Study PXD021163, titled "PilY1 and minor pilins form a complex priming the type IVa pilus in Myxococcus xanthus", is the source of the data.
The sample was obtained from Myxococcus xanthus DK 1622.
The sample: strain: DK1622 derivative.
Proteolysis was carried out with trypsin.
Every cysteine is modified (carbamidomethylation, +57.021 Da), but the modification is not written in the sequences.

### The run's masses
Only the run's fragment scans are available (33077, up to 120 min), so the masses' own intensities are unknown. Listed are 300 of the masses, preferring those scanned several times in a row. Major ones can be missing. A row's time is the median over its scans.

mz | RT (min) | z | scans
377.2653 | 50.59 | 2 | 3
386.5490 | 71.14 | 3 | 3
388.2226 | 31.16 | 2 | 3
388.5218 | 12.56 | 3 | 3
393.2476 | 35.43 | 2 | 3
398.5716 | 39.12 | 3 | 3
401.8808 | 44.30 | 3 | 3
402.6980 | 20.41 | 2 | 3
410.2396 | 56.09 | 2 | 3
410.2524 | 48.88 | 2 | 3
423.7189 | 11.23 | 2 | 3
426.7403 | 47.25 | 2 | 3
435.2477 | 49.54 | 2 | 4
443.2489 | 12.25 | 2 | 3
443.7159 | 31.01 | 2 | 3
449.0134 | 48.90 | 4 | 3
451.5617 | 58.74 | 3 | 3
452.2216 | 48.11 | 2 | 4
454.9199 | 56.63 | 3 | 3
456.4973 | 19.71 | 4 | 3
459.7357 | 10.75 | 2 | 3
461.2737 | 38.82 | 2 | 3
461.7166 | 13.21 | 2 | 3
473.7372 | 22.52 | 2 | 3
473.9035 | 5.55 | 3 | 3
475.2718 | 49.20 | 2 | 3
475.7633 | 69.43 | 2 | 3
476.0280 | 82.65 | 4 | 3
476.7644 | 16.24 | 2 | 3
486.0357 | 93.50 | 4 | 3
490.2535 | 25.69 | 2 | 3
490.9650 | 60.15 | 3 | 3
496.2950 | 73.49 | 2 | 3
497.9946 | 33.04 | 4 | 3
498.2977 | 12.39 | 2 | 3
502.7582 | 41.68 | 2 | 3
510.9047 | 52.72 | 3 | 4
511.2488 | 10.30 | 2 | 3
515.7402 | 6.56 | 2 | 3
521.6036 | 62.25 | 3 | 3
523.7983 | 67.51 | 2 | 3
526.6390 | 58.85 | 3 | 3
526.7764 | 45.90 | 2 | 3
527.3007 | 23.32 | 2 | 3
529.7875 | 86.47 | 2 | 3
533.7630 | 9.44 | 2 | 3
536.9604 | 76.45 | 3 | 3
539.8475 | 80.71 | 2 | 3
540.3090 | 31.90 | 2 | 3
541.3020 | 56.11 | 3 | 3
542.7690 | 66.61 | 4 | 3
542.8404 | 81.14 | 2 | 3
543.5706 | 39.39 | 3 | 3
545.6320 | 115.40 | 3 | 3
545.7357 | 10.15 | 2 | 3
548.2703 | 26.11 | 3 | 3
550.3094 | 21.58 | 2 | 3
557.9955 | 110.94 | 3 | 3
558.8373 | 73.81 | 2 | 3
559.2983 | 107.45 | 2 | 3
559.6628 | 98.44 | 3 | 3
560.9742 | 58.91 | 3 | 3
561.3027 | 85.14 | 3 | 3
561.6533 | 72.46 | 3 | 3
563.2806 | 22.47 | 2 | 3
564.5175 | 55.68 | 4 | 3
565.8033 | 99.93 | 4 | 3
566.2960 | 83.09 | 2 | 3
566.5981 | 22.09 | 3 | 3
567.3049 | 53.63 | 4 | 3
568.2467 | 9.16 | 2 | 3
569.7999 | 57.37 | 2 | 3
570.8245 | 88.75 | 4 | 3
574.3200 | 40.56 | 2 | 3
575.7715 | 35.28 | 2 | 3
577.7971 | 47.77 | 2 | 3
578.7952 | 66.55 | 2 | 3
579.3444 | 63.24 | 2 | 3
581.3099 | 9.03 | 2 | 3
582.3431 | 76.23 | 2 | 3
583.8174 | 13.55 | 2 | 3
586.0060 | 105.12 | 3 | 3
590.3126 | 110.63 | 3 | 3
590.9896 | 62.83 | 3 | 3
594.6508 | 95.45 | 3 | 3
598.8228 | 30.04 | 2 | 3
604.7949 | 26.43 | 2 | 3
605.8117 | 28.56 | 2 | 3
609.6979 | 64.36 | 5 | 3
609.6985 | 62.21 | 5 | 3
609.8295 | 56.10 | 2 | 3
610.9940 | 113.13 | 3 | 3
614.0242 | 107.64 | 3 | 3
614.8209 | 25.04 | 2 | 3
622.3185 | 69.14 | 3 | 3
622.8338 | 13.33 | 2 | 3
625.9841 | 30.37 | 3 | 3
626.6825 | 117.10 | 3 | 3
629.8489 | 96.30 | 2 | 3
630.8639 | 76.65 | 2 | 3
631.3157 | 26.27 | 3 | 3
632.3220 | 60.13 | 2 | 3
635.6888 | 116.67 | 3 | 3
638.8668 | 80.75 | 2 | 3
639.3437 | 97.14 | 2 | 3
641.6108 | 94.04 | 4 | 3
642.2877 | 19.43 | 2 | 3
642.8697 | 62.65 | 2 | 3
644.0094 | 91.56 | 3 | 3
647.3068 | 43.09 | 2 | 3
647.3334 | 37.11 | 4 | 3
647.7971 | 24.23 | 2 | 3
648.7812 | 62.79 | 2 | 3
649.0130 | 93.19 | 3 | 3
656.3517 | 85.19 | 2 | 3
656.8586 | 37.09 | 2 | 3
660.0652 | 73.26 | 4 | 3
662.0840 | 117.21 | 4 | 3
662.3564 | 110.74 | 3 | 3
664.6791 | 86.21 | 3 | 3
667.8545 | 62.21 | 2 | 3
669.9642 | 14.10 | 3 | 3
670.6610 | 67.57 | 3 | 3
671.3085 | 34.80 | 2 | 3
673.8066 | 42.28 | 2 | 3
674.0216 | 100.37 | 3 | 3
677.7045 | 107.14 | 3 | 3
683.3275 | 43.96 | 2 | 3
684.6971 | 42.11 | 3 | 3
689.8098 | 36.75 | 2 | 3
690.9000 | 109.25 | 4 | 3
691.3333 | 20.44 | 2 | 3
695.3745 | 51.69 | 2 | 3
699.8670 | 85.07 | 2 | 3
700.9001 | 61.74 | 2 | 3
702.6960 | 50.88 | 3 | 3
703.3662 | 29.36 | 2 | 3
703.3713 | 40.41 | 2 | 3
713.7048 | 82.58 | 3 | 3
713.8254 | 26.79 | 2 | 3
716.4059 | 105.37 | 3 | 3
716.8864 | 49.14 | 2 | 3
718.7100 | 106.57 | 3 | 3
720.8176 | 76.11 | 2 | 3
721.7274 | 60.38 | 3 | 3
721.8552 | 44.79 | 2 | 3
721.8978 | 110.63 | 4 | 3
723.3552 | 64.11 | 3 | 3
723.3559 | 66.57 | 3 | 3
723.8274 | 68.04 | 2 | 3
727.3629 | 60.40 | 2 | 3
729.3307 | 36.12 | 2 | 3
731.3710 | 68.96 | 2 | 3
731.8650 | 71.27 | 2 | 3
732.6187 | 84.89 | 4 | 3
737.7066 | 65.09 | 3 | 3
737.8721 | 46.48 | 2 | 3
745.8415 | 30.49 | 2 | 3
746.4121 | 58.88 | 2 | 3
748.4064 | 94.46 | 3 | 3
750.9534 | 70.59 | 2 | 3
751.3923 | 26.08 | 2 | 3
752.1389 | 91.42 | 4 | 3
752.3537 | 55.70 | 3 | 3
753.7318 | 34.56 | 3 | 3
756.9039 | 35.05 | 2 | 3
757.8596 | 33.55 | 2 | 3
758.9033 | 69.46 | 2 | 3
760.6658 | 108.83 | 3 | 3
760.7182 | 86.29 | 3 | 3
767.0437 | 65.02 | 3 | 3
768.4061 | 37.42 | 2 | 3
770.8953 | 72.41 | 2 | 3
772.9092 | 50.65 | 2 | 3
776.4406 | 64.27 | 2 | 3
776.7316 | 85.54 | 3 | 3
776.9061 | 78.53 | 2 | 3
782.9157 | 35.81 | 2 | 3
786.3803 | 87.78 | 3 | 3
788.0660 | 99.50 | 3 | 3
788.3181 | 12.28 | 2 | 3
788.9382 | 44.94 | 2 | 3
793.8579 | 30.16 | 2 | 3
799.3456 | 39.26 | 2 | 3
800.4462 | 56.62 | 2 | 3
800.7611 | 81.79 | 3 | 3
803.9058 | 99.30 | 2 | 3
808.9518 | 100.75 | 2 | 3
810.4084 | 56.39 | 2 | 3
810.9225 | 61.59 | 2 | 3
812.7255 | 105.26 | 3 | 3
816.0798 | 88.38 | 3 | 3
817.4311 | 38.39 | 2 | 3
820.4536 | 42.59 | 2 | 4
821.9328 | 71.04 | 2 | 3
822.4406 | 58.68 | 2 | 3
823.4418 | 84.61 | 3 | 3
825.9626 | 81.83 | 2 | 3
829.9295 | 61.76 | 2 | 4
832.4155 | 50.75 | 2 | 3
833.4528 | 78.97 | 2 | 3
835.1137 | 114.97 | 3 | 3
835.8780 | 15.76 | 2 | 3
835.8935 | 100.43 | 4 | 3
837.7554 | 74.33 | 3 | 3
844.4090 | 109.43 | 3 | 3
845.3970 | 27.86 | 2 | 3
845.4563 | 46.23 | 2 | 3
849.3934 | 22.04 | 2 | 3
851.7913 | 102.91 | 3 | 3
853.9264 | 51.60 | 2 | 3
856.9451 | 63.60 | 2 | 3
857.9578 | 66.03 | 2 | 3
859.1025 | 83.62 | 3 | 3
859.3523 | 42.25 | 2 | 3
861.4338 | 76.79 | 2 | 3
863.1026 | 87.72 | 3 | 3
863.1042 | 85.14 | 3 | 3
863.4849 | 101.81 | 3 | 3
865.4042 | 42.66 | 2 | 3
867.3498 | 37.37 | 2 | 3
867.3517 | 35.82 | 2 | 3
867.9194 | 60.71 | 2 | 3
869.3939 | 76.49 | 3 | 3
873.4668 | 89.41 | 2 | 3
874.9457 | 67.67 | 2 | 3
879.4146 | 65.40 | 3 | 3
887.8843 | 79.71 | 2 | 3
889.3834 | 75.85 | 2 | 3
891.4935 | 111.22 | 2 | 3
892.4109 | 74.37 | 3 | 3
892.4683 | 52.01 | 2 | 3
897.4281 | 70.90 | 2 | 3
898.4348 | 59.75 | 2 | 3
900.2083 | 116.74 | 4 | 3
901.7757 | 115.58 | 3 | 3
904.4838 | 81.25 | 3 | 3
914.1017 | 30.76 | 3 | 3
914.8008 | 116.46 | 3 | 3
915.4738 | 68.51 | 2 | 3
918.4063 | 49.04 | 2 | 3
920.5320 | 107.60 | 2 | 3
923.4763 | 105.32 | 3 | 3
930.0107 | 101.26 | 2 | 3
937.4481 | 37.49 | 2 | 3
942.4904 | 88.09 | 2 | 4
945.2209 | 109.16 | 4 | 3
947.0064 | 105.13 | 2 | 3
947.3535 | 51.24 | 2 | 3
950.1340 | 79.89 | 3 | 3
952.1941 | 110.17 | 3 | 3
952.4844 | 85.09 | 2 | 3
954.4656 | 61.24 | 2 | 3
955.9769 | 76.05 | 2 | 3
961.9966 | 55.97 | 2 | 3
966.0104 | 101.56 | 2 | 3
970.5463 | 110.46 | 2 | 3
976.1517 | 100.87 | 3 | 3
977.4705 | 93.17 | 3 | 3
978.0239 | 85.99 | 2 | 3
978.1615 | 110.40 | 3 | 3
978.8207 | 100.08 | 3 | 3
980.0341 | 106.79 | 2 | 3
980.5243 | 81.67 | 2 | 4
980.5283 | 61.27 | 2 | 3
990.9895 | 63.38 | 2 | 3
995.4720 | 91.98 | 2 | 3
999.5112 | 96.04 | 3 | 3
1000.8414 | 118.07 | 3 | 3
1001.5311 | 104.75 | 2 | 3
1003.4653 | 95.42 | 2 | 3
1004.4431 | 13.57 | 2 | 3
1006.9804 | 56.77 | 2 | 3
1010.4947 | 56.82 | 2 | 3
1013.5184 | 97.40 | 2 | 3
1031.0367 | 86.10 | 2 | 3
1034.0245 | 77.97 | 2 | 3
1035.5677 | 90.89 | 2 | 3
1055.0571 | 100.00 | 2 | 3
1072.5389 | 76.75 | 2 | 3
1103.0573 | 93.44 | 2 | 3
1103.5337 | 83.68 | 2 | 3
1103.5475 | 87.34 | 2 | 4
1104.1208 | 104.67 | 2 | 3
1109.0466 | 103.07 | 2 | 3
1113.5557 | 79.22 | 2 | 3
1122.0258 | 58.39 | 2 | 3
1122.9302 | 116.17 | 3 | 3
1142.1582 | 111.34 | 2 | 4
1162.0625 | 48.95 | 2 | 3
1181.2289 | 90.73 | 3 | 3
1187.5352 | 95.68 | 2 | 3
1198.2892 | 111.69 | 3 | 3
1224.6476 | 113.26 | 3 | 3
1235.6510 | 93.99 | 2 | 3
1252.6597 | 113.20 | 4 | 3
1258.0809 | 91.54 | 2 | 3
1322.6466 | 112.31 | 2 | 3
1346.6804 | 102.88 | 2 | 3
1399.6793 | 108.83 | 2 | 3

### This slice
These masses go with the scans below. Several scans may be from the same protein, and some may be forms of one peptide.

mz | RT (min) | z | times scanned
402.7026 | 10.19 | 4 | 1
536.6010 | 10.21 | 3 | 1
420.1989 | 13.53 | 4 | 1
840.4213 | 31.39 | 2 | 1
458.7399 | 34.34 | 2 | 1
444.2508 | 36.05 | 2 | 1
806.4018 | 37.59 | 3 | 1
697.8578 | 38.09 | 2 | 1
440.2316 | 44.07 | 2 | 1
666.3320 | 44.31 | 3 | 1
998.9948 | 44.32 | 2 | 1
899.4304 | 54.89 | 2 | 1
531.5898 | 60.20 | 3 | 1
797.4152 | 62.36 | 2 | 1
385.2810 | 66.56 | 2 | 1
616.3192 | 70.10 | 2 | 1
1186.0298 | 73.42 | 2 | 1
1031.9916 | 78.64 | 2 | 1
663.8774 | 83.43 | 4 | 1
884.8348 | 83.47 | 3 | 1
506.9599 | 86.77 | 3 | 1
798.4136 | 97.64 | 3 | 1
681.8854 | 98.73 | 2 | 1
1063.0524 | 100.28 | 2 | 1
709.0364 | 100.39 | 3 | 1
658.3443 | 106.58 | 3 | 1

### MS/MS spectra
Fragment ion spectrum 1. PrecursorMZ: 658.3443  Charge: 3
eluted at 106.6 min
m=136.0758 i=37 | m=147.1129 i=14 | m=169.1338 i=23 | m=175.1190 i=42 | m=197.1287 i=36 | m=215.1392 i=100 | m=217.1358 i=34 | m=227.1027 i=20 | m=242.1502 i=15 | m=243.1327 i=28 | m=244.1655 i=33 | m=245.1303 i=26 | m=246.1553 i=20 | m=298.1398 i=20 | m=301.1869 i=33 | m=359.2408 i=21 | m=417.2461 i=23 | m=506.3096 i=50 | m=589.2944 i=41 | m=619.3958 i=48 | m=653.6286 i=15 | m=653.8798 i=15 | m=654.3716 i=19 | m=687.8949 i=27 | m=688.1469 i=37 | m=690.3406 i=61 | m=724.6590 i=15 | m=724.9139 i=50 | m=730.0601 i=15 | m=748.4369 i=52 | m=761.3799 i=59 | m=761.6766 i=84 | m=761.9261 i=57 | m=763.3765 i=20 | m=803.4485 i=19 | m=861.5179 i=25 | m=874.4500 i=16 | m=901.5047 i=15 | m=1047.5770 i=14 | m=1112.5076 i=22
Peak labels: y1 175.1190, y2 246.1553, y3 359.2408, y4 506.3096, y5 619.3958, y6 748.4369, y7 861.5179, y9 1047.5770, b6 763.3765, b9 1112.5076, imm(Y) 136.0758
Best candidate: KNPFFEYGELELFLAR, probability 0.99
Protein: N-acetyltransferase domain-containing protein (MXAN_3747, Q1D5Z4)

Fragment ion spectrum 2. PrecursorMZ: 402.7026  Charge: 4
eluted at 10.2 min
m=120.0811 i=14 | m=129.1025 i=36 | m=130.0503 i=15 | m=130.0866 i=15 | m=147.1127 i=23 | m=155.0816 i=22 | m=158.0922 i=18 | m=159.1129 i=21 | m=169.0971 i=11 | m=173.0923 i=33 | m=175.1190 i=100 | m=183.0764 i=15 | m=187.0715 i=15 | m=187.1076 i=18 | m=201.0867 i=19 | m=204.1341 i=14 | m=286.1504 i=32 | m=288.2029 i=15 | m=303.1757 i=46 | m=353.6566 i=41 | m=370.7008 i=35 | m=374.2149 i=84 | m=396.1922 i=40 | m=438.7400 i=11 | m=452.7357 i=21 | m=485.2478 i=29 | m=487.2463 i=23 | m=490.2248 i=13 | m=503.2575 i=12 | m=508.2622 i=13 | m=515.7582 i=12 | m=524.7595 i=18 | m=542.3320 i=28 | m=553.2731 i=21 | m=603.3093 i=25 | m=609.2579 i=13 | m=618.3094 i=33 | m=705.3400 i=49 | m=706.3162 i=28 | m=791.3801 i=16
Peak labels: y1 175.1190, y2 303.1757, y3 374.2149, y4 503.2575, b4 508.2622, b7 791.3801, b7^2 396.1922, b8^2 452.7357, b10^2 524.7595, b11^2 553.2731, y1-17 158.0922, y2-17 286.1504, y4-18 485.2478, b9-18^2 487.2463, b10-18^2 515.7582, a2 187.1076, int PG 155.0816, int EA-28 173.0923, int EA-18 183.0764, int GE 187.0715, int EA 201.0867
Best candidate: VDHRPGELSGGEAQR, probability 0.99
Protein: Lipoprotein-releasing system ATP-binding protein LolD (lolD, Q1D382)

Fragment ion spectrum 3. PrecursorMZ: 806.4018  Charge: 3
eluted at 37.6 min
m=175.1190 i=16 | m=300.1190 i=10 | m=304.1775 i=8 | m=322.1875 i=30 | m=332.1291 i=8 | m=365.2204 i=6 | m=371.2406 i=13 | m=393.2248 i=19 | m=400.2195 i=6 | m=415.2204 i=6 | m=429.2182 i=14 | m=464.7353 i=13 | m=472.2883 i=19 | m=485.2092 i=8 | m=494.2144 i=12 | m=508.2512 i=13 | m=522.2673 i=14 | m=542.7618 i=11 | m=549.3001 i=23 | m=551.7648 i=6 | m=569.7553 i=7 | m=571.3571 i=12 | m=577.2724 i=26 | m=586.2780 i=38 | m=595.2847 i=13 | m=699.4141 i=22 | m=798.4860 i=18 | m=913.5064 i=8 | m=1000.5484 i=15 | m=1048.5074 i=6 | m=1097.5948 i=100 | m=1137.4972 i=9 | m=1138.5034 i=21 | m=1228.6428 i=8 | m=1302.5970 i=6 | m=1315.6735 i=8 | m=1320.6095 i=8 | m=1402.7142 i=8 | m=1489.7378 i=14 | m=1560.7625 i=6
Peak labels: y1 175.1190, y3 371.2406, y4 472.2883, y5 571.3571, y6 699.4141, y7 798.4860, y8 913.5064, y9 1000.5484, y10 1097.5948, y10^2 549.3001, y11 1228.6428, y12 1315.6735, y13 1402.7142, y14 1489.7378, y15 1560.7625, y20^2 1048.5074, b3 322.1875, b4 393.2248, b5 522.2673, b8^2 429.2182, b9^2 464.7353, b10^2 508.2512, b11^2 551.7648, b12^2 595.2847, b13 1320.6095, b3-18 304.1775, b11-18^2 542.7618, b12-18^2 586.2780, b13-18 1302.5970, int PSD 300.1190
Best candidate: ALHAEPTHASSSMPSDVQVTPVR, probability 0.99
Protein: N-acetyltransferase domain-containing protein (MXAN_3747, Q1D5Z4)

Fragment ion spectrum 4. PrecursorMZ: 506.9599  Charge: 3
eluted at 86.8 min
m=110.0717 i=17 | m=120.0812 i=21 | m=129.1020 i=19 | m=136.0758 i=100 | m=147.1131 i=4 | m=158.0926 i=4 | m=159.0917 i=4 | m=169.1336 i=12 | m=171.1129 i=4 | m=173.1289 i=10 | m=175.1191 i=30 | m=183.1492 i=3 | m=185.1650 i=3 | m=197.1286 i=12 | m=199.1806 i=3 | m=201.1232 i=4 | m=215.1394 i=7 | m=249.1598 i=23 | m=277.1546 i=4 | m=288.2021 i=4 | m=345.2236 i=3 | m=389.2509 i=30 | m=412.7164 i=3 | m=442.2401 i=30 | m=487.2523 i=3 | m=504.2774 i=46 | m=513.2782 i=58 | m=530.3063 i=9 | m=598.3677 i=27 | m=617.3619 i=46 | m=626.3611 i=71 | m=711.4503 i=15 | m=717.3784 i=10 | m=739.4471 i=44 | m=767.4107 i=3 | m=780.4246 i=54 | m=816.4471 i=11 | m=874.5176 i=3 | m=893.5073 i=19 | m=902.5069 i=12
Peak labels: y1 175.1191, y2 288.2021, y3 389.2509, y4 504.2774, y5 617.3619, y6 780.4246, y7 893.5073, b4 442.2401, b5 513.2782, b6 626.3611, b7 739.4471, b8 902.5069, y1-17 158.0926, y4-17 487.2523, a6 598.3677, a7 711.4503, a8 874.5176, int GL 171.1129, int TL-18 197.1286, int TL 215.1394, int LY-28 249.1598, int LY 277.1546, imm(Y) 136.0758
Best candidate: RGLDAILYLDTLR, probability 0.99
Protein: N-acetyltransferase domain-containing protein (MXAN_3747, Q1D5Z4)

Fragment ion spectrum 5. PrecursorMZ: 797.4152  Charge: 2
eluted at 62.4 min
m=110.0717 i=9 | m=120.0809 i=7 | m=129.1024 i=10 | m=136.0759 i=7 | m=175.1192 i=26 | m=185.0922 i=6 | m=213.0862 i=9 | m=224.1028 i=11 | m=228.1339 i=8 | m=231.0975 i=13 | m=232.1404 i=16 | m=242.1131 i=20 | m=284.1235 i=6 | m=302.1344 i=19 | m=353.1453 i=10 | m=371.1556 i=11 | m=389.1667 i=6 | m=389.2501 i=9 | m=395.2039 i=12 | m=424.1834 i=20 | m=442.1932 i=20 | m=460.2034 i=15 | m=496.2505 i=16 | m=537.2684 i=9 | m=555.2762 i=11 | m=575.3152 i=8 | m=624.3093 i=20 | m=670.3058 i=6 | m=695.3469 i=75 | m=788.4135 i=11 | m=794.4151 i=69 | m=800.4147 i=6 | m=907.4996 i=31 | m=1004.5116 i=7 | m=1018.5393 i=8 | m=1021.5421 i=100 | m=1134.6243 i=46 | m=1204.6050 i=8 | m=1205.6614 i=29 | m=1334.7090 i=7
Peak labels: y1 175.1192, y2 232.1404, y3 395.2039, y4 496.2505, y5 624.3093, y6 695.3469, y7 794.4151, y8 907.4996, y9 1021.5421, y10 1134.6243, y11 1205.6614, y12 1334.7090, b4 389.1667, b5 460.2034, b8 800.4147, y9-17 1004.5116, b3-18 242.1131, b4-18 371.1556, b5-18 442.1932, b6-18 555.2762, b7-17 670.3058, parent-18^2 788.4135, int TE-18 213.0862, int IN 228.1339, int TE 231.0975, int TEA-18 284.1235, int TEA 302.1344, imm(Y) 136.0759
Best candidate: GTTEAINLVAQTYGR, probability 0.99
Protein: Cysteine desulfurase (sufS, Q1DD57)

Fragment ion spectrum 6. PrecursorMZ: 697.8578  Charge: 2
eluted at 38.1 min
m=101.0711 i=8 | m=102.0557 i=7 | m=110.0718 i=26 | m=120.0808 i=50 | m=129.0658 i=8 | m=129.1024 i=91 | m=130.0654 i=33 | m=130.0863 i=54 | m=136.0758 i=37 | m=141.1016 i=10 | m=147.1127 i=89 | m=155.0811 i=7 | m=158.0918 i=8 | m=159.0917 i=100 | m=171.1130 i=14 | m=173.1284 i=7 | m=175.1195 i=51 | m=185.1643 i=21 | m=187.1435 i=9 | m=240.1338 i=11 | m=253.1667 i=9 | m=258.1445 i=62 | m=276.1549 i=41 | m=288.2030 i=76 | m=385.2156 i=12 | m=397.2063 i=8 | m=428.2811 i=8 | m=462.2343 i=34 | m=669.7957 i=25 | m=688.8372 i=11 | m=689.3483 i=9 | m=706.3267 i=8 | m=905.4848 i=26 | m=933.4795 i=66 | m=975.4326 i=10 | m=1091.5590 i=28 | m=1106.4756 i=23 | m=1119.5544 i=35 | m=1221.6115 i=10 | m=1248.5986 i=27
Peak labels: y1 147.1127, y2 276.1549, y3 462.2343, b3 385.2156, b8 933.4795, b9 1119.5544, b10 1248.5986, y1-18 129.1024, y1-17 130.0863, y2-18 258.1445, b2-17 253.1667, a8 905.4848, a9 1091.5590, parent-17^2 689.3483, imm(E) 102.0557, imm(Y) 136.0758, imm(W) 159.0917
Best candidate: IRDIYNSAWEK, probability 0.90
Protein: N-acetyltransferase domain-containing protein (MXAN_3747, Q1D5Z4)

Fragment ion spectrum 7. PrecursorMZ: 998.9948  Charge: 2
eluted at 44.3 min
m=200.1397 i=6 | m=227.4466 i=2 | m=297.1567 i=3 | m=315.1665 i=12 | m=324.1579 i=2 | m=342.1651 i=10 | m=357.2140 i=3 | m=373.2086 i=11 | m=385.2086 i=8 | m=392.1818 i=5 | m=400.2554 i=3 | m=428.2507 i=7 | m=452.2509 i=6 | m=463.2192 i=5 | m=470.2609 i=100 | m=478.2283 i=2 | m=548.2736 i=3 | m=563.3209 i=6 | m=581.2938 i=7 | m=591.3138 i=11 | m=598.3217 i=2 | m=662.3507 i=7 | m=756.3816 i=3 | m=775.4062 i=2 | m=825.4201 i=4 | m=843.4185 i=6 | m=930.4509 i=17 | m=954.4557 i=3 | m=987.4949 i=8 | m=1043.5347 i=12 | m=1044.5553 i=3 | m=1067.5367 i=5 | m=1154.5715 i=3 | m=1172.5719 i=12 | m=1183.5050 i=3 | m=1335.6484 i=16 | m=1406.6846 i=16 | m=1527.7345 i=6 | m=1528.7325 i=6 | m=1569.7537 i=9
Peak labels: y3 373.2086, y4 470.2609, y5 598.3217, y7 756.3816, y8 843.4185, y9 930.4509, y10 1043.5347, y11 1172.5719, y12 1335.6484, y13 1406.6846, y14 1569.7537, b2 200.1397, b3 315.1665, b4 428.2507, b5 591.3138, b6 662.3507, b7 825.4201, b8 954.4557, b9 1067.5367, b10 1154.5715, b14 1527.7345, y4-18 452.2509, y5-17 581.2938, b3-18 297.1567, a4 400.2554, a5 563.3209, int PPE 324.1579, int KDL 357.2140, int DLY 392.1818, int DLYA 463.2192, b14+i 1528.7325
Best candidate: AKDLYAYELSSSAQPPEK, probability 0.99
Protein: N-acetyltransferase domain-containing protein (MXAN_3747, Q1D5Z4)

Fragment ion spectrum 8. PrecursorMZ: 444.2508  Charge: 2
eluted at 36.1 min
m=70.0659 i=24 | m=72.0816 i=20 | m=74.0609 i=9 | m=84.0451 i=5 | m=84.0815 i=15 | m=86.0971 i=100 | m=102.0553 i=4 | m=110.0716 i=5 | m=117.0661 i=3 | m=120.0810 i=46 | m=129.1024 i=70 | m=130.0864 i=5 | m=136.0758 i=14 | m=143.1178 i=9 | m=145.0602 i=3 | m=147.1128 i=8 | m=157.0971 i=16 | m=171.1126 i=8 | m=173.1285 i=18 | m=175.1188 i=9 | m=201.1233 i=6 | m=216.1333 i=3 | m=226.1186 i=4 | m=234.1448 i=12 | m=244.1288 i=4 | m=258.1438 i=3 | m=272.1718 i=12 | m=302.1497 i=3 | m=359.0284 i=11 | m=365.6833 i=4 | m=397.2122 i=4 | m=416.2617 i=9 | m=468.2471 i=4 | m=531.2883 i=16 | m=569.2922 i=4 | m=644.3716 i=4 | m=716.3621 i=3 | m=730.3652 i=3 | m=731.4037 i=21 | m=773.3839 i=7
Peak labels: y1 175.1188, y3 416.2617, y4 531.2883, y5 644.3716, y6 731.4037, b2 157.0971, b3 244.1288, b3-18 226.1186, a2 129.1024, a3 216.1333, int SL-28 173.1285, int SL 201.1233, imm(V) 72.0816, imm(Q-17) 84.0451, imm(L/I) 86.0971
Best candidate: GVSLDIQR, probability 0.99
Protein: Lipoprotein-releasing system ATP-binding protein LolD (lolD, Q1D382)
Probable co-eluting peptide: LGFTAYSK (2+, m/z 443.74): y1 147.1128, b2 171.1126, y2 234.1448, y4 468.2471, y5 569.2922, y6 716.3621, y7 773.3839

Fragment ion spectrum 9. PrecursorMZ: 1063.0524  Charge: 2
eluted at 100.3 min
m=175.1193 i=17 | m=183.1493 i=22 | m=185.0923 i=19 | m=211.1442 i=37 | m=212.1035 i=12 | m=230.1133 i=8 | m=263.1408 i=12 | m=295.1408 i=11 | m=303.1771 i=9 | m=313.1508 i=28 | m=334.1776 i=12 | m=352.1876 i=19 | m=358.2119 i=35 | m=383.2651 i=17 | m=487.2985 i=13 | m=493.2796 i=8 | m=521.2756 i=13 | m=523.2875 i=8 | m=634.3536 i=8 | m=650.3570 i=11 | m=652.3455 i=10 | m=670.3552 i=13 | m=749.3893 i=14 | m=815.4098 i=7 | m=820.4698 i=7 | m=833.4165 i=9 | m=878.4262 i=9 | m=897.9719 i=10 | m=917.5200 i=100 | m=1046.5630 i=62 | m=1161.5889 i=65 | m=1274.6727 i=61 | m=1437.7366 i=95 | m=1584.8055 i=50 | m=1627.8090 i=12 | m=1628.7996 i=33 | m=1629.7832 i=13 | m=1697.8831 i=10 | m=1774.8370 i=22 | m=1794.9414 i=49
Peak labels: y1 175.1193, y2 303.1771, y4 487.2985, y5 650.3570, y7 820.4698, y8 917.5200, y9 1046.5630, y10 1161.5889, y11 1274.6727, y12 1437.7366, y13 1584.8055, y14 1697.8831, y15 1794.9414, y15^2 897.9719, b3 230.1133, b3-18 212.1035, b4-18 313.1508, b6-18 523.2875, b7-18 670.3552, b8-18 833.4165, int PL-28 183.1493, int PL 211.1442, int GLY 334.1776, int PLF 358.2119, int PLFY 521.2756, int PLFYLD 749.3893
Best candidate: AGTTPLFYLDEPGLYALQR, probability 0.99
Protein: Cobalamin-independent methionine synthase MetE C-terminal/archaeal domain-containing protein (MXAN_1973, Q1DAW5)

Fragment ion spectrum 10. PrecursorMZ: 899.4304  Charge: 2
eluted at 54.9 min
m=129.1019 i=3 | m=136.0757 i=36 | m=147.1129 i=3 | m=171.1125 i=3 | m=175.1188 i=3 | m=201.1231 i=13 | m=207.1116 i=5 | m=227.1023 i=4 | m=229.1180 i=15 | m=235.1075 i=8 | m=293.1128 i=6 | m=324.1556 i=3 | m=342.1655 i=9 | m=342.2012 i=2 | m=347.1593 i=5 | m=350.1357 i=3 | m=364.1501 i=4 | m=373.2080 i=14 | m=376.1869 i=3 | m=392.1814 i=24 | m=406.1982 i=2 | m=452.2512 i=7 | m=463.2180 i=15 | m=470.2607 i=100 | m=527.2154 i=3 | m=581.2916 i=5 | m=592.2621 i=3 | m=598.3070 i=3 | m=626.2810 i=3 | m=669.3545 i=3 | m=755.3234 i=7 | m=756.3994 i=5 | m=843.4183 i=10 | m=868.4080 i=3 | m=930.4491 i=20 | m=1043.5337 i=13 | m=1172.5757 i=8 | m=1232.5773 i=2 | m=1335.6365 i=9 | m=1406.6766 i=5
Compared with scan 7, this peptide measures about 199.13 Da lighter. The peaks in common include that scan's y3, y4, y8, y9, y10, y11, y12 and y13. Shifted by that mass: scan 7's b4 to 229.1180 (b2 here), b5 to 392.1814 (b3 here), b6 to 463.2180 (b4 here), b7 to 626.2810 (b5 here), b8 to 755.3234 (b6 here).
Peak labels: y1 147.1129, y3 373.2080, y4 470.2607, y6 669.3545, y8 843.4183, y9 930.4491, y10 1043.5337, y11 1172.5757, y12 1335.6365, y13 1406.6766, b2 229.1180, b3 392.1814, b4 463.2180, b5 626.2810, b6 755.3234, b7 868.4080, y1-18 129.1019, y4-18 452.2512, y5-17 581.2916, a2 201.1231, int YA-28 207.1116, int PE 227.1023, int YA 235.1075, int YE 293.1128, int PPE 324.1556, int AYE 364.1501, int YEL 406.1982, int YAYE 527.2154, imm(Y) 136.0757
Best candidate: DLYAYELSSSAQPPEK, probability 0.99
Protein: N-acetyltransferase domain-containing protein (MXAN_3747, Q1D5Z4)

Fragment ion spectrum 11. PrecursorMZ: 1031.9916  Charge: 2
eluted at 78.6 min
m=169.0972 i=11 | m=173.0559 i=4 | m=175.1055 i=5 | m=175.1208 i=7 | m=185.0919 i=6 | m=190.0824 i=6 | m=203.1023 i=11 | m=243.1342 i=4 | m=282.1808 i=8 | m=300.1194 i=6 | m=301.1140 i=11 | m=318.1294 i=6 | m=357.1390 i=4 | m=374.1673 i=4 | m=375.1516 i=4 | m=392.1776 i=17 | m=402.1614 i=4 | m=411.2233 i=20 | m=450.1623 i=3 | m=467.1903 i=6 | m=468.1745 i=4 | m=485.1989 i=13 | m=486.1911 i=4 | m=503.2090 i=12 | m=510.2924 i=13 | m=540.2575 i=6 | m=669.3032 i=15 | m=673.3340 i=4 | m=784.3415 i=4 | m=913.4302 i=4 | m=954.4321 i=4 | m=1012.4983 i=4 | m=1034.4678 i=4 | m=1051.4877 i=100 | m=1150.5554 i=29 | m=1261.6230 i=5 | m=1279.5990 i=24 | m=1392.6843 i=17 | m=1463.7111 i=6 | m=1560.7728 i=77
Peak labels: y1 175.1208, y4 540.2575, y5 669.3032, y8 954.4321, y9 1051.4877, y10 1150.5554, y11 1279.5990, y12 1392.6843, y13 1463.7111, y14 1560.7728, b2 203.1023, b3 318.1294, b4 375.1516, b5 503.2090, b9 913.4302, b10 1012.4983, y9-17 1034.4678, b2-18 185.0919, b3-18 300.1194, b4-18 357.1390, b5-18 485.1989, a2 175.1055, int PA 169.0972, int DG 173.0559, int LE 243.1342, int PAL 282.1808, int DGQ 301.1140, int TDGQ 402.1614, int PALE 411.2233, int PALEV 510.2924
Best candidate: TTDGQPALEVPGLDEAMYR, probability 0.99
Protein: Cobalamin-independent methionine synthase MetE C-terminal/archaeal domain-containing protein (MXAN_1973, Q1DAW5)

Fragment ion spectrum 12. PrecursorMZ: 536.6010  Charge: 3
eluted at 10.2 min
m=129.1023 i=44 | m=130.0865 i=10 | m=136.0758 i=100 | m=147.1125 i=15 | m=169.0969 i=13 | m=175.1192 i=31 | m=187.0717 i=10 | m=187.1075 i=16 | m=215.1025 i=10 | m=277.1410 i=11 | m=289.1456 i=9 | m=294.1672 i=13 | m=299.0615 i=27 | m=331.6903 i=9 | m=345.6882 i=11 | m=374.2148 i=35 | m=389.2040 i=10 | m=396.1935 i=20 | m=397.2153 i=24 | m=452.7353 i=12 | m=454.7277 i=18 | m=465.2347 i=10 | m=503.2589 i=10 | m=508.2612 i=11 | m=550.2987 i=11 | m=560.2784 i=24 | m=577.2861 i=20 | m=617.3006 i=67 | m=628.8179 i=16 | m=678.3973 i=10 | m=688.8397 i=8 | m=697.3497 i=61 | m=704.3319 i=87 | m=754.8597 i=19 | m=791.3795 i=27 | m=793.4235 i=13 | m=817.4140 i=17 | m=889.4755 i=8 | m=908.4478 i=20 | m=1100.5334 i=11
The same neutral mass as scan 2, at another charge and at about the same time. Shared peaks include scan 2's b4, b7, b7^2, b8^2, y1, y3 and y4.
Peak labels: y1 175.1192, y3 374.2148, y4 503.2589, y5 560.2784, y6 617.3006, y7 704.3319, y8 817.4140, y11 1100.5334, y12^2 628.8179, y13^2 697.3497, y13^3 465.2347, y14^2 754.8597, b2 215.1025, b4 508.2612, b7 791.3795, b7^2 396.1935, b8^2 452.7353, y13-17^2 688.8397, a2 187.1075, int GE 187.0717, int HR 294.1672
Best candidate: VDHRPGELSGGEAQR, probability 0.99
Protein: Lipoprotein-releasing system ATP-binding protein LolD (lolD, Q1D382)

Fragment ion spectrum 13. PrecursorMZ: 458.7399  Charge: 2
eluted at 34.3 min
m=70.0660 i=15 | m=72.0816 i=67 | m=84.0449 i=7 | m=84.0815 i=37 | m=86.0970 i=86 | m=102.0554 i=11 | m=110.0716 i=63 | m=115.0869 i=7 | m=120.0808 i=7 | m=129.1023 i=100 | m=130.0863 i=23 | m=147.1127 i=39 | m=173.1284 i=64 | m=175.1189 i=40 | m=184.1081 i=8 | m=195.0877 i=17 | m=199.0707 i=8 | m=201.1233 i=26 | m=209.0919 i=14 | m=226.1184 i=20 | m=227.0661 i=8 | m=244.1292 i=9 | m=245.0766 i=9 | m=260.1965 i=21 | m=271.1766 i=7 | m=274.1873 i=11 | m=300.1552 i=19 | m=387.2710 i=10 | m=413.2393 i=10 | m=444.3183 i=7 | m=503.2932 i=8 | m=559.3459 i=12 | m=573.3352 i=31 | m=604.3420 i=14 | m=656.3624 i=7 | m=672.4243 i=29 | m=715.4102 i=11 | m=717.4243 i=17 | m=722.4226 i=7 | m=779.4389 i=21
Peak labels: y1 175.1189, y2 274.1873, y3 387.2710, y5 573.3352, b2 245.0766, b2-18 227.0661, a1 102.0554, int DAL 300.1552, imm(V) 72.0816, imm(E-18) 84.0449, imm(L/I) 86.0970
Best candidate: EDVDALVR, probability 0.99
Protein: Cysteine desulfurase (sufS, Q1DD57)
Probable co-eluting peptide: DKLDAIIK (2+, m/z 458.28): y1 147.1127, b2 244.1292, y2 260.1965, y4 444.3183, y5 559.3459, b6 656.3624, y6 672.4243

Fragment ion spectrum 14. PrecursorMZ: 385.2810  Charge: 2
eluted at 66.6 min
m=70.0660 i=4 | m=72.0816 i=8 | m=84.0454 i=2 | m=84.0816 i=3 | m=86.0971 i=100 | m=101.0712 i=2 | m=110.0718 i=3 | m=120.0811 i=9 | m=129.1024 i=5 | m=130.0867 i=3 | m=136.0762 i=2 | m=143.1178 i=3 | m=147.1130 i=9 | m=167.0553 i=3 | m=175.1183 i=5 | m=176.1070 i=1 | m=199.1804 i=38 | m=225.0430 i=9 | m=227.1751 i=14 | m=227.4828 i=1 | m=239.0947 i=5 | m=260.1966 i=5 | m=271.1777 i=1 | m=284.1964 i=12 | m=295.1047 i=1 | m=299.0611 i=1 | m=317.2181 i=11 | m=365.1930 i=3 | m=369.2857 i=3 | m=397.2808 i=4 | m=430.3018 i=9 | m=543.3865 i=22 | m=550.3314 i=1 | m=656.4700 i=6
Peak labels: y1 147.1130, y2 260.1966, y3 317.2181, y4 430.3018, y5 543.3865, y6 656.4700, b2 227.1751, y1-18 129.1024, y1-17 130.0867, a2 199.1804, int ILG 284.1964, int IILG 397.2808, imm(K-17) 84.0816, imm(L/I) 86.0971
Best candidate: LIILGIK, probability 0.99
Protein: N-acetyltransferase domain-containing protein (MXAN_3747, Q1D5Z4)

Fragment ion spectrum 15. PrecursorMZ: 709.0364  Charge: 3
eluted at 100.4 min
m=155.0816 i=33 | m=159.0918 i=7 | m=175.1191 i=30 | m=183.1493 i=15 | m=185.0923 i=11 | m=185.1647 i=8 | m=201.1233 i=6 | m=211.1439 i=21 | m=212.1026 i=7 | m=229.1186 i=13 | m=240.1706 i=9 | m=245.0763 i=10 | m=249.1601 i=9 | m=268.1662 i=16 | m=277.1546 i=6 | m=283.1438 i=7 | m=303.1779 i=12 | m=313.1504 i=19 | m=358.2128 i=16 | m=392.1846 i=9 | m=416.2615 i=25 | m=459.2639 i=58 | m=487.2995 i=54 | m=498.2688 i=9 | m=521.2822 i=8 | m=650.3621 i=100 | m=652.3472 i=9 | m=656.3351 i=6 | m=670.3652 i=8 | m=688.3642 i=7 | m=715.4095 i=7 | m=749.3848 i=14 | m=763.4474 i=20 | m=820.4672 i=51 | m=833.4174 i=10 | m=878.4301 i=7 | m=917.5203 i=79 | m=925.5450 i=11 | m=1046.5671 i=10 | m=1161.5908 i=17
The same neutral mass as scan 9, in a different charge state and at about the same time. Recurring here: that scan's y1, y2, y4, y5, y7, y8, y9 and y10.
Peak labels: y1 175.1191, y2 303.1779, y3 416.2615, y4 487.2995, y5 650.3621, y6 763.4474, y7 820.4672, y8 917.5203, y8^2 459.2639, y9 1046.5671, y10 1161.5908, b7 688.3642, b3-18 212.1026, b4-18 313.1504, b8-18 833.4174, int PG 155.0816, int PL-28 183.1493, int LD-28 201.1233, int PL 211.1439, int LD 229.1186, int DE 245.0763, int YL-28 249.1601, int PGL 268.1662, int YL 277.1546, int PLF 358.2128, int YLD 392.1846, int PLFYLD 749.3848
Best candidate: AGTTPLFYLDEPGLYALQR, probability 0.99
Protein: Cobalamin-independent methionine synthase MetE C-terminal/archaeal domain-containing protein (MXAN_1973, Q1DAW5)

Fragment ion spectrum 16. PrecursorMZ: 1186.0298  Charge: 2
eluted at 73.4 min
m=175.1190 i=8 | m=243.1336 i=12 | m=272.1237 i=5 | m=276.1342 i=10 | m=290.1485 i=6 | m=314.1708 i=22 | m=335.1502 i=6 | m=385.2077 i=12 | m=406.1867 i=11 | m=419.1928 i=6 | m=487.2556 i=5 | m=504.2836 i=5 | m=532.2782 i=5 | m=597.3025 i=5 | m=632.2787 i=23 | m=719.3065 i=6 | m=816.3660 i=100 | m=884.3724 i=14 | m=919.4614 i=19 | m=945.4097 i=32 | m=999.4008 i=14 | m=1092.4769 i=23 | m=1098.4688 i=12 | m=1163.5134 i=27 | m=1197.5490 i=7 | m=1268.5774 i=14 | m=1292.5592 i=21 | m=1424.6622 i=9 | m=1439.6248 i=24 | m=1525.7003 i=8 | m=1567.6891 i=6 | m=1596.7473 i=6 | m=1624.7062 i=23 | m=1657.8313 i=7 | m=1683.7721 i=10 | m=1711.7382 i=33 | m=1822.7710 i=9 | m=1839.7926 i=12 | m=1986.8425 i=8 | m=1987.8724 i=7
Peak labels: y1 175.1190, y2 335.1502, y3 406.1867, y5 632.2787, y6 719.3065, y7 816.3660, y8 945.4097, y9 1092.4769, y10 1163.5134, y11 1292.5592, y12 1439.6248, y13 1567.6891, y14 1624.7062, y15 1711.7382, y16 1839.7926, b2 243.1336, b3 314.1708, b4 385.2077, b5 532.2782, y16-17 1822.7710, a5 504.2836, int EAA 272.1237, int FQ 276.1342, int AAF 290.1485, int EAAF 419.1928
Best candidate: LEAAFQSGQFEAFEPSPEACR, probability 0.90
Protein: Cobalamin-independent methionine synthase MetE C-terminal/archaeal domain-containing protein (MXAN_1973, Q1DAW5)

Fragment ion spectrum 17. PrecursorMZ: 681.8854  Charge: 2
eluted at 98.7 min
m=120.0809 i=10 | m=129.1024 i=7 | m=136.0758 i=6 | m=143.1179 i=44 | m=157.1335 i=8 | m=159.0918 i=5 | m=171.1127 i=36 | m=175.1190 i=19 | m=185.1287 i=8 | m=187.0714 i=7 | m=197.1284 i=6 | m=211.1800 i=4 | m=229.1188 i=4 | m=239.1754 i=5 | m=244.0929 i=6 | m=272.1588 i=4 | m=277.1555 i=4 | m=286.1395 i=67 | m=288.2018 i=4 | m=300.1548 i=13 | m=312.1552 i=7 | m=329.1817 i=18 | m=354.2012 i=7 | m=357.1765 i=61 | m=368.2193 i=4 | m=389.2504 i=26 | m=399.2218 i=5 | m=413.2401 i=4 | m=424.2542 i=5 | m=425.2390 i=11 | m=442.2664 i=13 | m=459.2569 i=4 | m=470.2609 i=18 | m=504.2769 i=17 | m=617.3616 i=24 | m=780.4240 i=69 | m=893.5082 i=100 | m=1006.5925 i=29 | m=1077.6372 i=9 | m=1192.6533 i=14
Compared with scan 4, this peptide measures about 156.10 Da lighter. Recurring here: that scan's y1, y2, y3, y4, y5, y6 and y7. Moved by the same mass: scan 4's b4 to 286.1395 (b3 here), b5 to 357.1765 (b4 here), b6 to 470.2609 (b5 here).
Peak labels: y1 175.1190, y2 288.2018, y3 389.2504, y4 504.2769, y5 617.3616, y6 780.4240, y7 893.5082, y8 1006.5925, y9 1077.6372, y10 1192.6533, b2 171.1127, b3 286.1395, b4 357.1765, b5 470.2609, a2 143.1179, a4 329.1817, a5 442.2664, int AI-28 157.1335, int AI 185.1287, int DA 187.0714, int LD 229.1188, int LY 277.1555, int LDA 300.1548, int LDAI 413.2401, imm(Y) 136.0758
Best candidate: GLDAILYLDTLR, probability 0.99
Protein: N-acetyltransferase domain-containing protein (MXAN_3747, Q1D5Z4)

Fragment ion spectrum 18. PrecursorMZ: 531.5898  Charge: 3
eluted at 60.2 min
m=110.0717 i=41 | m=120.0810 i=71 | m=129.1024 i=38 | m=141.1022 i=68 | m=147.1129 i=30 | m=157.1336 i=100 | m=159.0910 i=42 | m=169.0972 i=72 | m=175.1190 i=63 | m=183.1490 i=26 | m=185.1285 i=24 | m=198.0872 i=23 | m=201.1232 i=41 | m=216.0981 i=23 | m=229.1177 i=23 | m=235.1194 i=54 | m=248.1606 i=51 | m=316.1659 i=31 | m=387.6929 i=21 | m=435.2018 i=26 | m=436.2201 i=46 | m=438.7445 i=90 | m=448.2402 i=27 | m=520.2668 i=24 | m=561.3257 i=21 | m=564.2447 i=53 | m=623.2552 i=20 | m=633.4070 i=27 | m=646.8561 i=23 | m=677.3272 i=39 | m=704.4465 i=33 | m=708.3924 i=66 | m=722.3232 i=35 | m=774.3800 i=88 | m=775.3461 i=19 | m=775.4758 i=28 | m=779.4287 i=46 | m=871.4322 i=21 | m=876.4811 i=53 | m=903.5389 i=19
Peak labels: y1 175.1190, y3 435.2018, y4 564.2447, y5 677.3272, y6 774.3800, y6^2 387.6929, y7 871.4322, y7^2 436.2201, b5 623.2552, b6 722.3232, int PHWV 520.2668, imm(H) 110.0717, imm(W) 159.0910
Best candidate: SDPHWVPPLEMER, probability 0.99
Protein: N-acetyltransferase domain-containing protein (MXAN_3747, Q1D5Z4)

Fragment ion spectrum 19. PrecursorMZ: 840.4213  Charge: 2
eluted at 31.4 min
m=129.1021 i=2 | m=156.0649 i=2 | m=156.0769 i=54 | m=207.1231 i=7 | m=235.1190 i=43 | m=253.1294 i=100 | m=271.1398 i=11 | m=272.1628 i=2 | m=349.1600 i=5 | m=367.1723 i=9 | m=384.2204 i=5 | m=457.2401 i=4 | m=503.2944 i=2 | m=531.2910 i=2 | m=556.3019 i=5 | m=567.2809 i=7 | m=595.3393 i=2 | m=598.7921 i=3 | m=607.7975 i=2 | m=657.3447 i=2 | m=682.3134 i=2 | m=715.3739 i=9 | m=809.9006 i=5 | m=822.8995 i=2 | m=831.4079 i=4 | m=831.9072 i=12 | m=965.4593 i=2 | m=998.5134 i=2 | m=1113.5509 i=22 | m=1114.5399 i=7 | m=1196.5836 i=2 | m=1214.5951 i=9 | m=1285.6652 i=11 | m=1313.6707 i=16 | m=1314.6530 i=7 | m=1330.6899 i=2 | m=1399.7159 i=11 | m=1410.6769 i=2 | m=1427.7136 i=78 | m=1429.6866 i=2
Peak labels: y1 156.0769, y2 253.1294, y3 367.1723, y5 567.2809, y6 682.3134, y9 965.4593, b3 272.1628, b7 715.3739, b10 998.5134, b11 1113.5509, b12 1214.5951, b12^2 607.7975, b13 1313.6707, b13^2 657.3447, b14 1427.7136, y2-18 235.1190, y3-18 349.1600, b12-18 1196.5836, b12-18^2 598.7921, b14-17 1410.6769, a14 1399.7159, parent-18^2 831.4079, parent-17^2 831.9072
Best candidate: SALSAERPSVDTVNPH, probability 0.99
Protein: Cobalamin-independent methionine synthase MetE C-terminal/archaeal domain-containing protein (MXAN_1973, Q1DAW5)

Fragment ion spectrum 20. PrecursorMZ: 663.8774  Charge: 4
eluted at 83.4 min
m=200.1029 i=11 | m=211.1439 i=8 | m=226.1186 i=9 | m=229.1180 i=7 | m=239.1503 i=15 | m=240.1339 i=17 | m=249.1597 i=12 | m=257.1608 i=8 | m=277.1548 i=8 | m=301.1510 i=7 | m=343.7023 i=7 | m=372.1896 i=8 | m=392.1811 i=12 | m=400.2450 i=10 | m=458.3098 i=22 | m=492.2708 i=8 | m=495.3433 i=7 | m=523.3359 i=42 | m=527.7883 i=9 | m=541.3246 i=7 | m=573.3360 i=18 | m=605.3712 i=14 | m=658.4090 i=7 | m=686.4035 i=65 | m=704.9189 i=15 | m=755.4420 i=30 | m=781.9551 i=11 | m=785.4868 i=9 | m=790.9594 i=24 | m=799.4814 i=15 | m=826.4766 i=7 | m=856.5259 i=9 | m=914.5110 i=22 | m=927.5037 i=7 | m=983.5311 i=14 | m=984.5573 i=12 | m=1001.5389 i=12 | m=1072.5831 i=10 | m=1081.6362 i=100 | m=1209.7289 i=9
Peak labels: y4 458.3098, y5 573.3360, y7 785.4868, y8 856.5259, y10 1081.6362, y10^2 541.3246, y11 1209.7289, y11^2 605.3712, y13^2 704.9189, y14^2 755.4420, y15^2 790.9594, y16^2 826.4766, y18^2 927.5037, b5 523.3359, b6 686.4035, b6^2 343.7023, b7 799.4814, b7^2 400.2450, b8 914.5110, b9 1001.5389, b10 1072.5831, y2-17 257.1608, y15-18^2 781.9551, b9-18 983.5311, b9-18^2 492.2708, b10-18^2 527.7883, a5 495.3433, a6 658.4090, int AQ 200.1029, int PL 211.1439, int PQ 226.1186, int LD 229.1180, int YL-28 249.1597, int YL 277.1548, int TAQ 301.1510, int ATAQ 372.1896, int YLD 392.1811
Best candidate: GRPLVYLDSAATAQKPQAVIDALVR, probability 0.99
Protein: Cysteine desulfurase (sufS, Q1DD57)

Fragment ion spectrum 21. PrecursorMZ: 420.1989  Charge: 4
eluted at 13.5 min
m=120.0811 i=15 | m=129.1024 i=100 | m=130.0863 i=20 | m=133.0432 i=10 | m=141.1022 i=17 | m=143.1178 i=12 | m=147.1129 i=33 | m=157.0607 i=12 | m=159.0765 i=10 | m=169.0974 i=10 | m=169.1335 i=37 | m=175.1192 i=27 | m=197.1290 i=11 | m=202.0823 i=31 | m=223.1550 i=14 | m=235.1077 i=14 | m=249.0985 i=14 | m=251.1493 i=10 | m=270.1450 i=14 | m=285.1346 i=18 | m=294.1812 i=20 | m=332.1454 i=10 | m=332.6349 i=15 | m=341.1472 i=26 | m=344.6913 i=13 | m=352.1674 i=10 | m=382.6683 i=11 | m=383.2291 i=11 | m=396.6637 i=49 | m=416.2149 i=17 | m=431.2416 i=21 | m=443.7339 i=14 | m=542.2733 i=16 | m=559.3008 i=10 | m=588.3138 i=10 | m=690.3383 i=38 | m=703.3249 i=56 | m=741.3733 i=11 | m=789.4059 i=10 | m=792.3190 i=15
Peak labels: y1 147.1129, y2 294.1812, y3 431.2416, y4 559.3008, y5 690.3383, y6 789.4059, y7^2 443.7339, b2 159.0765, b6^2 332.6349, b7 792.3190, b7^2 396.6637, y1-18 129.1024, y1-17 130.0863, y4-17 542.2733, int GHH 332.1454, imm(F) 120.0811, imm(C(cam)) 133.0432
Best candidate: TGHHCAQPVMQHFK, probability 0.99
Protein: Cysteine desulfurase (sufS, Q1DD57)

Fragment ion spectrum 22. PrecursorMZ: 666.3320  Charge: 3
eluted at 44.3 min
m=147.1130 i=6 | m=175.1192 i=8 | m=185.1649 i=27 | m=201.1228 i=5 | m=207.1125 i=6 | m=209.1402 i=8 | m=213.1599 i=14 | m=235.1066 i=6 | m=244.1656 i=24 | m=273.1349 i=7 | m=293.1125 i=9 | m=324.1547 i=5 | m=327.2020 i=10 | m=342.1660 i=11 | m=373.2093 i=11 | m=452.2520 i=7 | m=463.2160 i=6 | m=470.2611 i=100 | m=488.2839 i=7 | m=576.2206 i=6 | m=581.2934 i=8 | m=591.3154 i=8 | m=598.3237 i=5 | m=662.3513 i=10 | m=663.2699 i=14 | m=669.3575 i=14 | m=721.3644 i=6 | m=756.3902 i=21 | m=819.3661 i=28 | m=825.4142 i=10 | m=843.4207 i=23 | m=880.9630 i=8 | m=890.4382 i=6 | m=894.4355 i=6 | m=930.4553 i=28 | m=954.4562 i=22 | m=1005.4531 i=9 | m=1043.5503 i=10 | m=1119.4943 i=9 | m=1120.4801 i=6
The same neutral mass as scan 7, in a different charge state and at about the same time. Recurring here: scan 7's b7, b8, y3, y4, y5, y7, y8 and y9.
Peak labels: y1 147.1130, y3 373.2093, y4 470.2611, y5 598.3237, y6 669.3575, y7 756.3902, y8 843.4207, y9 930.4553, b5 591.3154, b6 662.3513, b7 825.4142, b8 954.4562, y4-18 452.2520, y5-17 581.2934, int LS 201.1228, int YA-28 207.1125, int YA 235.1066, int YE 293.1125, int PPE 324.1547, int DLYA 463.2160
Best candidate: AKDLYAYELSSSAQPPEK, probability 0.99
Protein: N-acetyltransferase domain-containing protein (MXAN_3747, Q1D5Z4)

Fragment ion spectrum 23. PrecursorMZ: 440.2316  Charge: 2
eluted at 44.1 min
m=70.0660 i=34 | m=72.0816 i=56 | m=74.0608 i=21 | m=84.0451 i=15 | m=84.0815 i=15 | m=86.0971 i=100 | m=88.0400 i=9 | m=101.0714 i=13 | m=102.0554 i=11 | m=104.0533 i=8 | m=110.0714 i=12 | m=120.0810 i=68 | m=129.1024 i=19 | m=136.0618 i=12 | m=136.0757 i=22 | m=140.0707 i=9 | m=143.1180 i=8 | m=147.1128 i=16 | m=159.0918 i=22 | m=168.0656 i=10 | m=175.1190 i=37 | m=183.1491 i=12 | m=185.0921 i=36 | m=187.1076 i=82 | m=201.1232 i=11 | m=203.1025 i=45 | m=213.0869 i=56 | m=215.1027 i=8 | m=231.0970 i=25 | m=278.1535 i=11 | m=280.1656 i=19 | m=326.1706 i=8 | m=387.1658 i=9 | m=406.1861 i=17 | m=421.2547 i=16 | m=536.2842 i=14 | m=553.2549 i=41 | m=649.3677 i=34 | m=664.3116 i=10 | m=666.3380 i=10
Peak labels: y1 175.1190, y3 421.2547, y4 536.2842, y5 649.3677, b2 231.0970, b2-18 213.0869, b3-18 326.1706, a1 74.0608, a2 203.1025, imm(V) 72.0816, imm(E-18) 84.0451, imm(L/I) 86.0971, imm(D) 88.0400, imm(E) 102.0554, imm(F) 120.0810
Best candidate: TELDFVR, probability 0.98
Protein: PilZ domain-containing protein (MXAN_0961, Q1DDQ1)

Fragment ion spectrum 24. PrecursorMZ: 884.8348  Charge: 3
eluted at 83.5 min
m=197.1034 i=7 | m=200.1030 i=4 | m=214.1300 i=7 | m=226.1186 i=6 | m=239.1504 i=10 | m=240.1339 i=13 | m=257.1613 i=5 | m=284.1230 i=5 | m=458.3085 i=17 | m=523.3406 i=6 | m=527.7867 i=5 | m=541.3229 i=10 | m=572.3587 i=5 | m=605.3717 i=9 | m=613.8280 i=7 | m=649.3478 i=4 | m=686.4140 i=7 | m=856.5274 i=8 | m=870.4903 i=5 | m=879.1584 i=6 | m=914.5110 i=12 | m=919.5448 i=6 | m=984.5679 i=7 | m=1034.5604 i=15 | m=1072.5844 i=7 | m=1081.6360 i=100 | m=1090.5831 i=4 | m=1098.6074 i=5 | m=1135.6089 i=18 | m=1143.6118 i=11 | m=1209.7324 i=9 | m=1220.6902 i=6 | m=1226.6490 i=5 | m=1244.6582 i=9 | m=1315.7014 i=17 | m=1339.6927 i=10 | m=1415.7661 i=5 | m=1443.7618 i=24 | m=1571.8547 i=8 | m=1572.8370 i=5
The same neutral mass as scan 20, at another charge and at about the same time. The peaks in common include scan 20's b8, b10, y4, y8, y10, y10^2, y11 and y11^2.
Peak labels: y4 458.3085, y6 686.4140, y8 856.5274, y10 1081.6360, y10^2 541.3229, y11 1209.7324, y11^2 605.3717, b2 214.1300, b5 523.3406, b8 914.5110, b10 1072.5844, b11 1143.6118, b12 1244.6582, b13 1315.7014, b14 1443.7618, b15 1571.8547, y2-17 257.1613, b2-17 197.1034, b10-18^2 527.7867, b12-18 1226.6490, b12-18^2 613.8280, b13-18^2 649.3478, a14 1415.7661, parent-17^3 879.1584, int AQ 200.1030, int PQ 226.1186
Best candidate: GRPLVYLDSAATAQKPQAVIDALVR, probability 0.99
Protein: Cysteine desulfurase (sufS, Q1DD57)

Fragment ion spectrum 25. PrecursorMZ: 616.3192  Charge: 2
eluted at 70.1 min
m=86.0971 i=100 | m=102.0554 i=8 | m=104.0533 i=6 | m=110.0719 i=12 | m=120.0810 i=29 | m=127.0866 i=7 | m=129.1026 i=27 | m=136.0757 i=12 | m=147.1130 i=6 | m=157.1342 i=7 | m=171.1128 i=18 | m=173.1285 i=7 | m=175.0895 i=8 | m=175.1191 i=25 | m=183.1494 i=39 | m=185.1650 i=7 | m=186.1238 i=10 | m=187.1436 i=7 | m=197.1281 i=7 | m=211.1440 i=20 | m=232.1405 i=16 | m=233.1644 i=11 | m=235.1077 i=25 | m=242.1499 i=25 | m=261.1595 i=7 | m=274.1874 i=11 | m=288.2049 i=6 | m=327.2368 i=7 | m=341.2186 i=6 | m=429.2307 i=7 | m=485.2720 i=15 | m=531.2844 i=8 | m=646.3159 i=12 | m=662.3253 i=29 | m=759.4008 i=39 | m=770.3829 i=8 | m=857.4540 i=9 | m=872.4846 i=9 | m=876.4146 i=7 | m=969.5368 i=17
Peak labels: y1 175.1191, y2 274.1874, y4 531.2844, y5 646.3159, y6 759.4008, y7 872.4846, y8 969.5368, y8^2 485.2720, a2 235.1077, int PI-28 183.1494, int PI 211.1440, imm(L/I) 86.0971, imm(E) 102.0554, imm(F) 120.0810
Best candidate: DFPILDQEVR, probability 0.99
Protein: Cysteine desulfurase (sufS, Q1DD57)

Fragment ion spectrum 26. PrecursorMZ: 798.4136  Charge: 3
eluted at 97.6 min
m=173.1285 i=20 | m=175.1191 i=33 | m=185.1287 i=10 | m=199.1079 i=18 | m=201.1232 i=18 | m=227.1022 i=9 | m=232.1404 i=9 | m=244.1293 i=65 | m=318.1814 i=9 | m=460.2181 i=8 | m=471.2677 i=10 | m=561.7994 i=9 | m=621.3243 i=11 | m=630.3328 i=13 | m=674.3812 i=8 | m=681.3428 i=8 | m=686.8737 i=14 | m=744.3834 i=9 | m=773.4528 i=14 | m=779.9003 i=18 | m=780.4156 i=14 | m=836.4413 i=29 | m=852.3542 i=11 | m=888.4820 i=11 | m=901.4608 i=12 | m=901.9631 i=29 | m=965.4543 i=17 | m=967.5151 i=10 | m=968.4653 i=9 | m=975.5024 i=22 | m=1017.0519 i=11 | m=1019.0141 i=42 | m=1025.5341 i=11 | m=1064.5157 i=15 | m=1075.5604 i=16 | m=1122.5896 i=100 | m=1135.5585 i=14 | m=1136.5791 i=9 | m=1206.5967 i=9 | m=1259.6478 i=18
Peak labels: y1 175.1191, y6 674.3812, y7 773.4528, y8 888.4820, y9 1025.5341, y10 1122.5896, y10^2 561.7994, y11 1259.6478, y11^2 630.3328, y12^2 686.8737, y13^2 744.3834, y14^2 779.9003, y15^2 836.4413, y16^2 901.9631, y17^2 975.5024, y18^2 1019.0141, y19^2 1075.5604, b3 244.1293, y11-18^2 621.3243, int LS-28 173.1285, int LA 185.1287, int LS 201.1232
Best candidate: SGVLSFMLADIHPHDVGTILDR, probability 0.99
Protein: Cysteine desulfurase (sufS, Q1DD57)

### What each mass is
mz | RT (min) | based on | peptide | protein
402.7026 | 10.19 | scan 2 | VDHRPGELSGGEAQR | lolD
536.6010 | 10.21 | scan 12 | VDHRPGELSGGEAQR | lolD
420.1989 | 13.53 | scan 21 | TGHHCAQPVMQHFK | sufS
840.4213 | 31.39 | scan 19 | SALSAERPSVDTVNPH | Cobalamin-independent methionine synthase MetE C-terminal/archaeal domain-containing protein (Q1DAW5)
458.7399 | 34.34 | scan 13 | EDVDALVR | sufS
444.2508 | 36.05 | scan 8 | GVSLDIQR | lolD
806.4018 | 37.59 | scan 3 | ALHAEPTHASSSMPSDVQVTPVR | N-acetyltransferase domain-containing protein (Q1D5Z4)
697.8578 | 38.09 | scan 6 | IRDIYNSAWEK | N-acetyltransferase domain-containing protein (Q1D5Z4)
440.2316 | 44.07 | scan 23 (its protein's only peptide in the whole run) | TELDFVR | PilZ domain-containing protein (Q1DDQ1) (rests on one peptide)
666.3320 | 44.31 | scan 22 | AKDLYAYELSSSAQPPEK | N-acetyltransferase domain-containing protein (Q1D5Z4)
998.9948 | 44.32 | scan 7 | AKDLYAYELSSSAQPPEK | N-acetyltransferase domain-containing protein (Q1D5Z4)
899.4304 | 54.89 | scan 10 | DLYAYELSSSAQPPEK | N-acetyltransferase domain-containing protein (Q1D5Z4)
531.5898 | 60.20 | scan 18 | SDPHWVPPLEMER | N-acetyltransferase domain-containing protein (Q1D5Z4)
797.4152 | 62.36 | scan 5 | GTTEAINLVAQTYGR | sufS
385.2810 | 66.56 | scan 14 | LIILGIK | N-acetyltransferase domain-containing protein (Q1D5Z4)
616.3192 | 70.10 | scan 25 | DFPILDQEVR | sufS
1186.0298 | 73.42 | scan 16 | LEAAFQSGQFEAFEPSPEACR | Cobalamin-independent methionine synthase MetE C-terminal/archaeal domain-containing protein (Q1DAW5)
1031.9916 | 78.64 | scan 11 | TTDGQPALEVPGLDEAMYR | Cobalamin-independent methionine synthase MetE C-terminal/archaeal domain-containing protein (Q1DAW5)
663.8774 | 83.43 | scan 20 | GRPLVYLDSAATAQKPQAVIDALVR | sufS
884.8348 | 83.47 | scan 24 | GRPLVYLDSAATAQKPQAVIDALVR | sufS
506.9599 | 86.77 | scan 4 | RGLDAILYLDTLR | N-acetyltransferase domain-containing protein (Q1D5Z4)
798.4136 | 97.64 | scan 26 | SGVLSFMLADIHPHDVGTILDR | sufS
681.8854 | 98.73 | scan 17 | GLDAILYLDTLR | N-acetyltransferase domain-containing protein (Q1D5Z4)
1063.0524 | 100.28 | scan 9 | AGTTPLFYLDEPGLYALQR | Cobalamin-independent methionine synthase MetE C-terminal/archaeal domain-containing protein (Q1DAW5)
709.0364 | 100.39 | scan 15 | AGTTPLFYLDEPGLYALQR | Cobalamin-independent methionine synthase MetE C-terminal/archaeal domain-containing protein (Q1DAW5)
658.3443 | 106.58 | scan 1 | KNPFFEYGELELFLAR | N-acetyltransferase domain-containing protein (Q1D5Z4)

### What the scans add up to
- Scans 1, 3, 4, 6, 7, 10, 14, 17, 18 and 22: 9 peptides of N-acetyltransferase domain-containing protein (MXAN_3747, Q1D5Z4). These scans cover residues 2-24, 42-54, 62-77, 182-199, 230-240, 322-328 and 334-346 of its 390 residues.
- Scans 2, 8 and 12: 2 peptides of Lipoprotein-releasing system ATP-binding protein LolD (lolD, Q1D382). These scans cover residues 25-32 and 137-151 of its 224 residues.
- Scans 5, 13, 20, 21, 24, 25 and 26: 6 peptides of Cysteine desulfurase (sufS, Q1DD57). These scans cover residues 12-46, 94-108, 333-354, 361-374 and 390-397 of its 407 residues.
- Scans 9, 11, 15, 16 and 19: 4 peptides of Cobalamin-independent methionine synthase MetE C-terminal/archaeal domain-containing protein (MXAN_1973, Q1DAW5). These scans cover residues 93-113, 146-164, 180-198 and 348-363 of its 363 residues.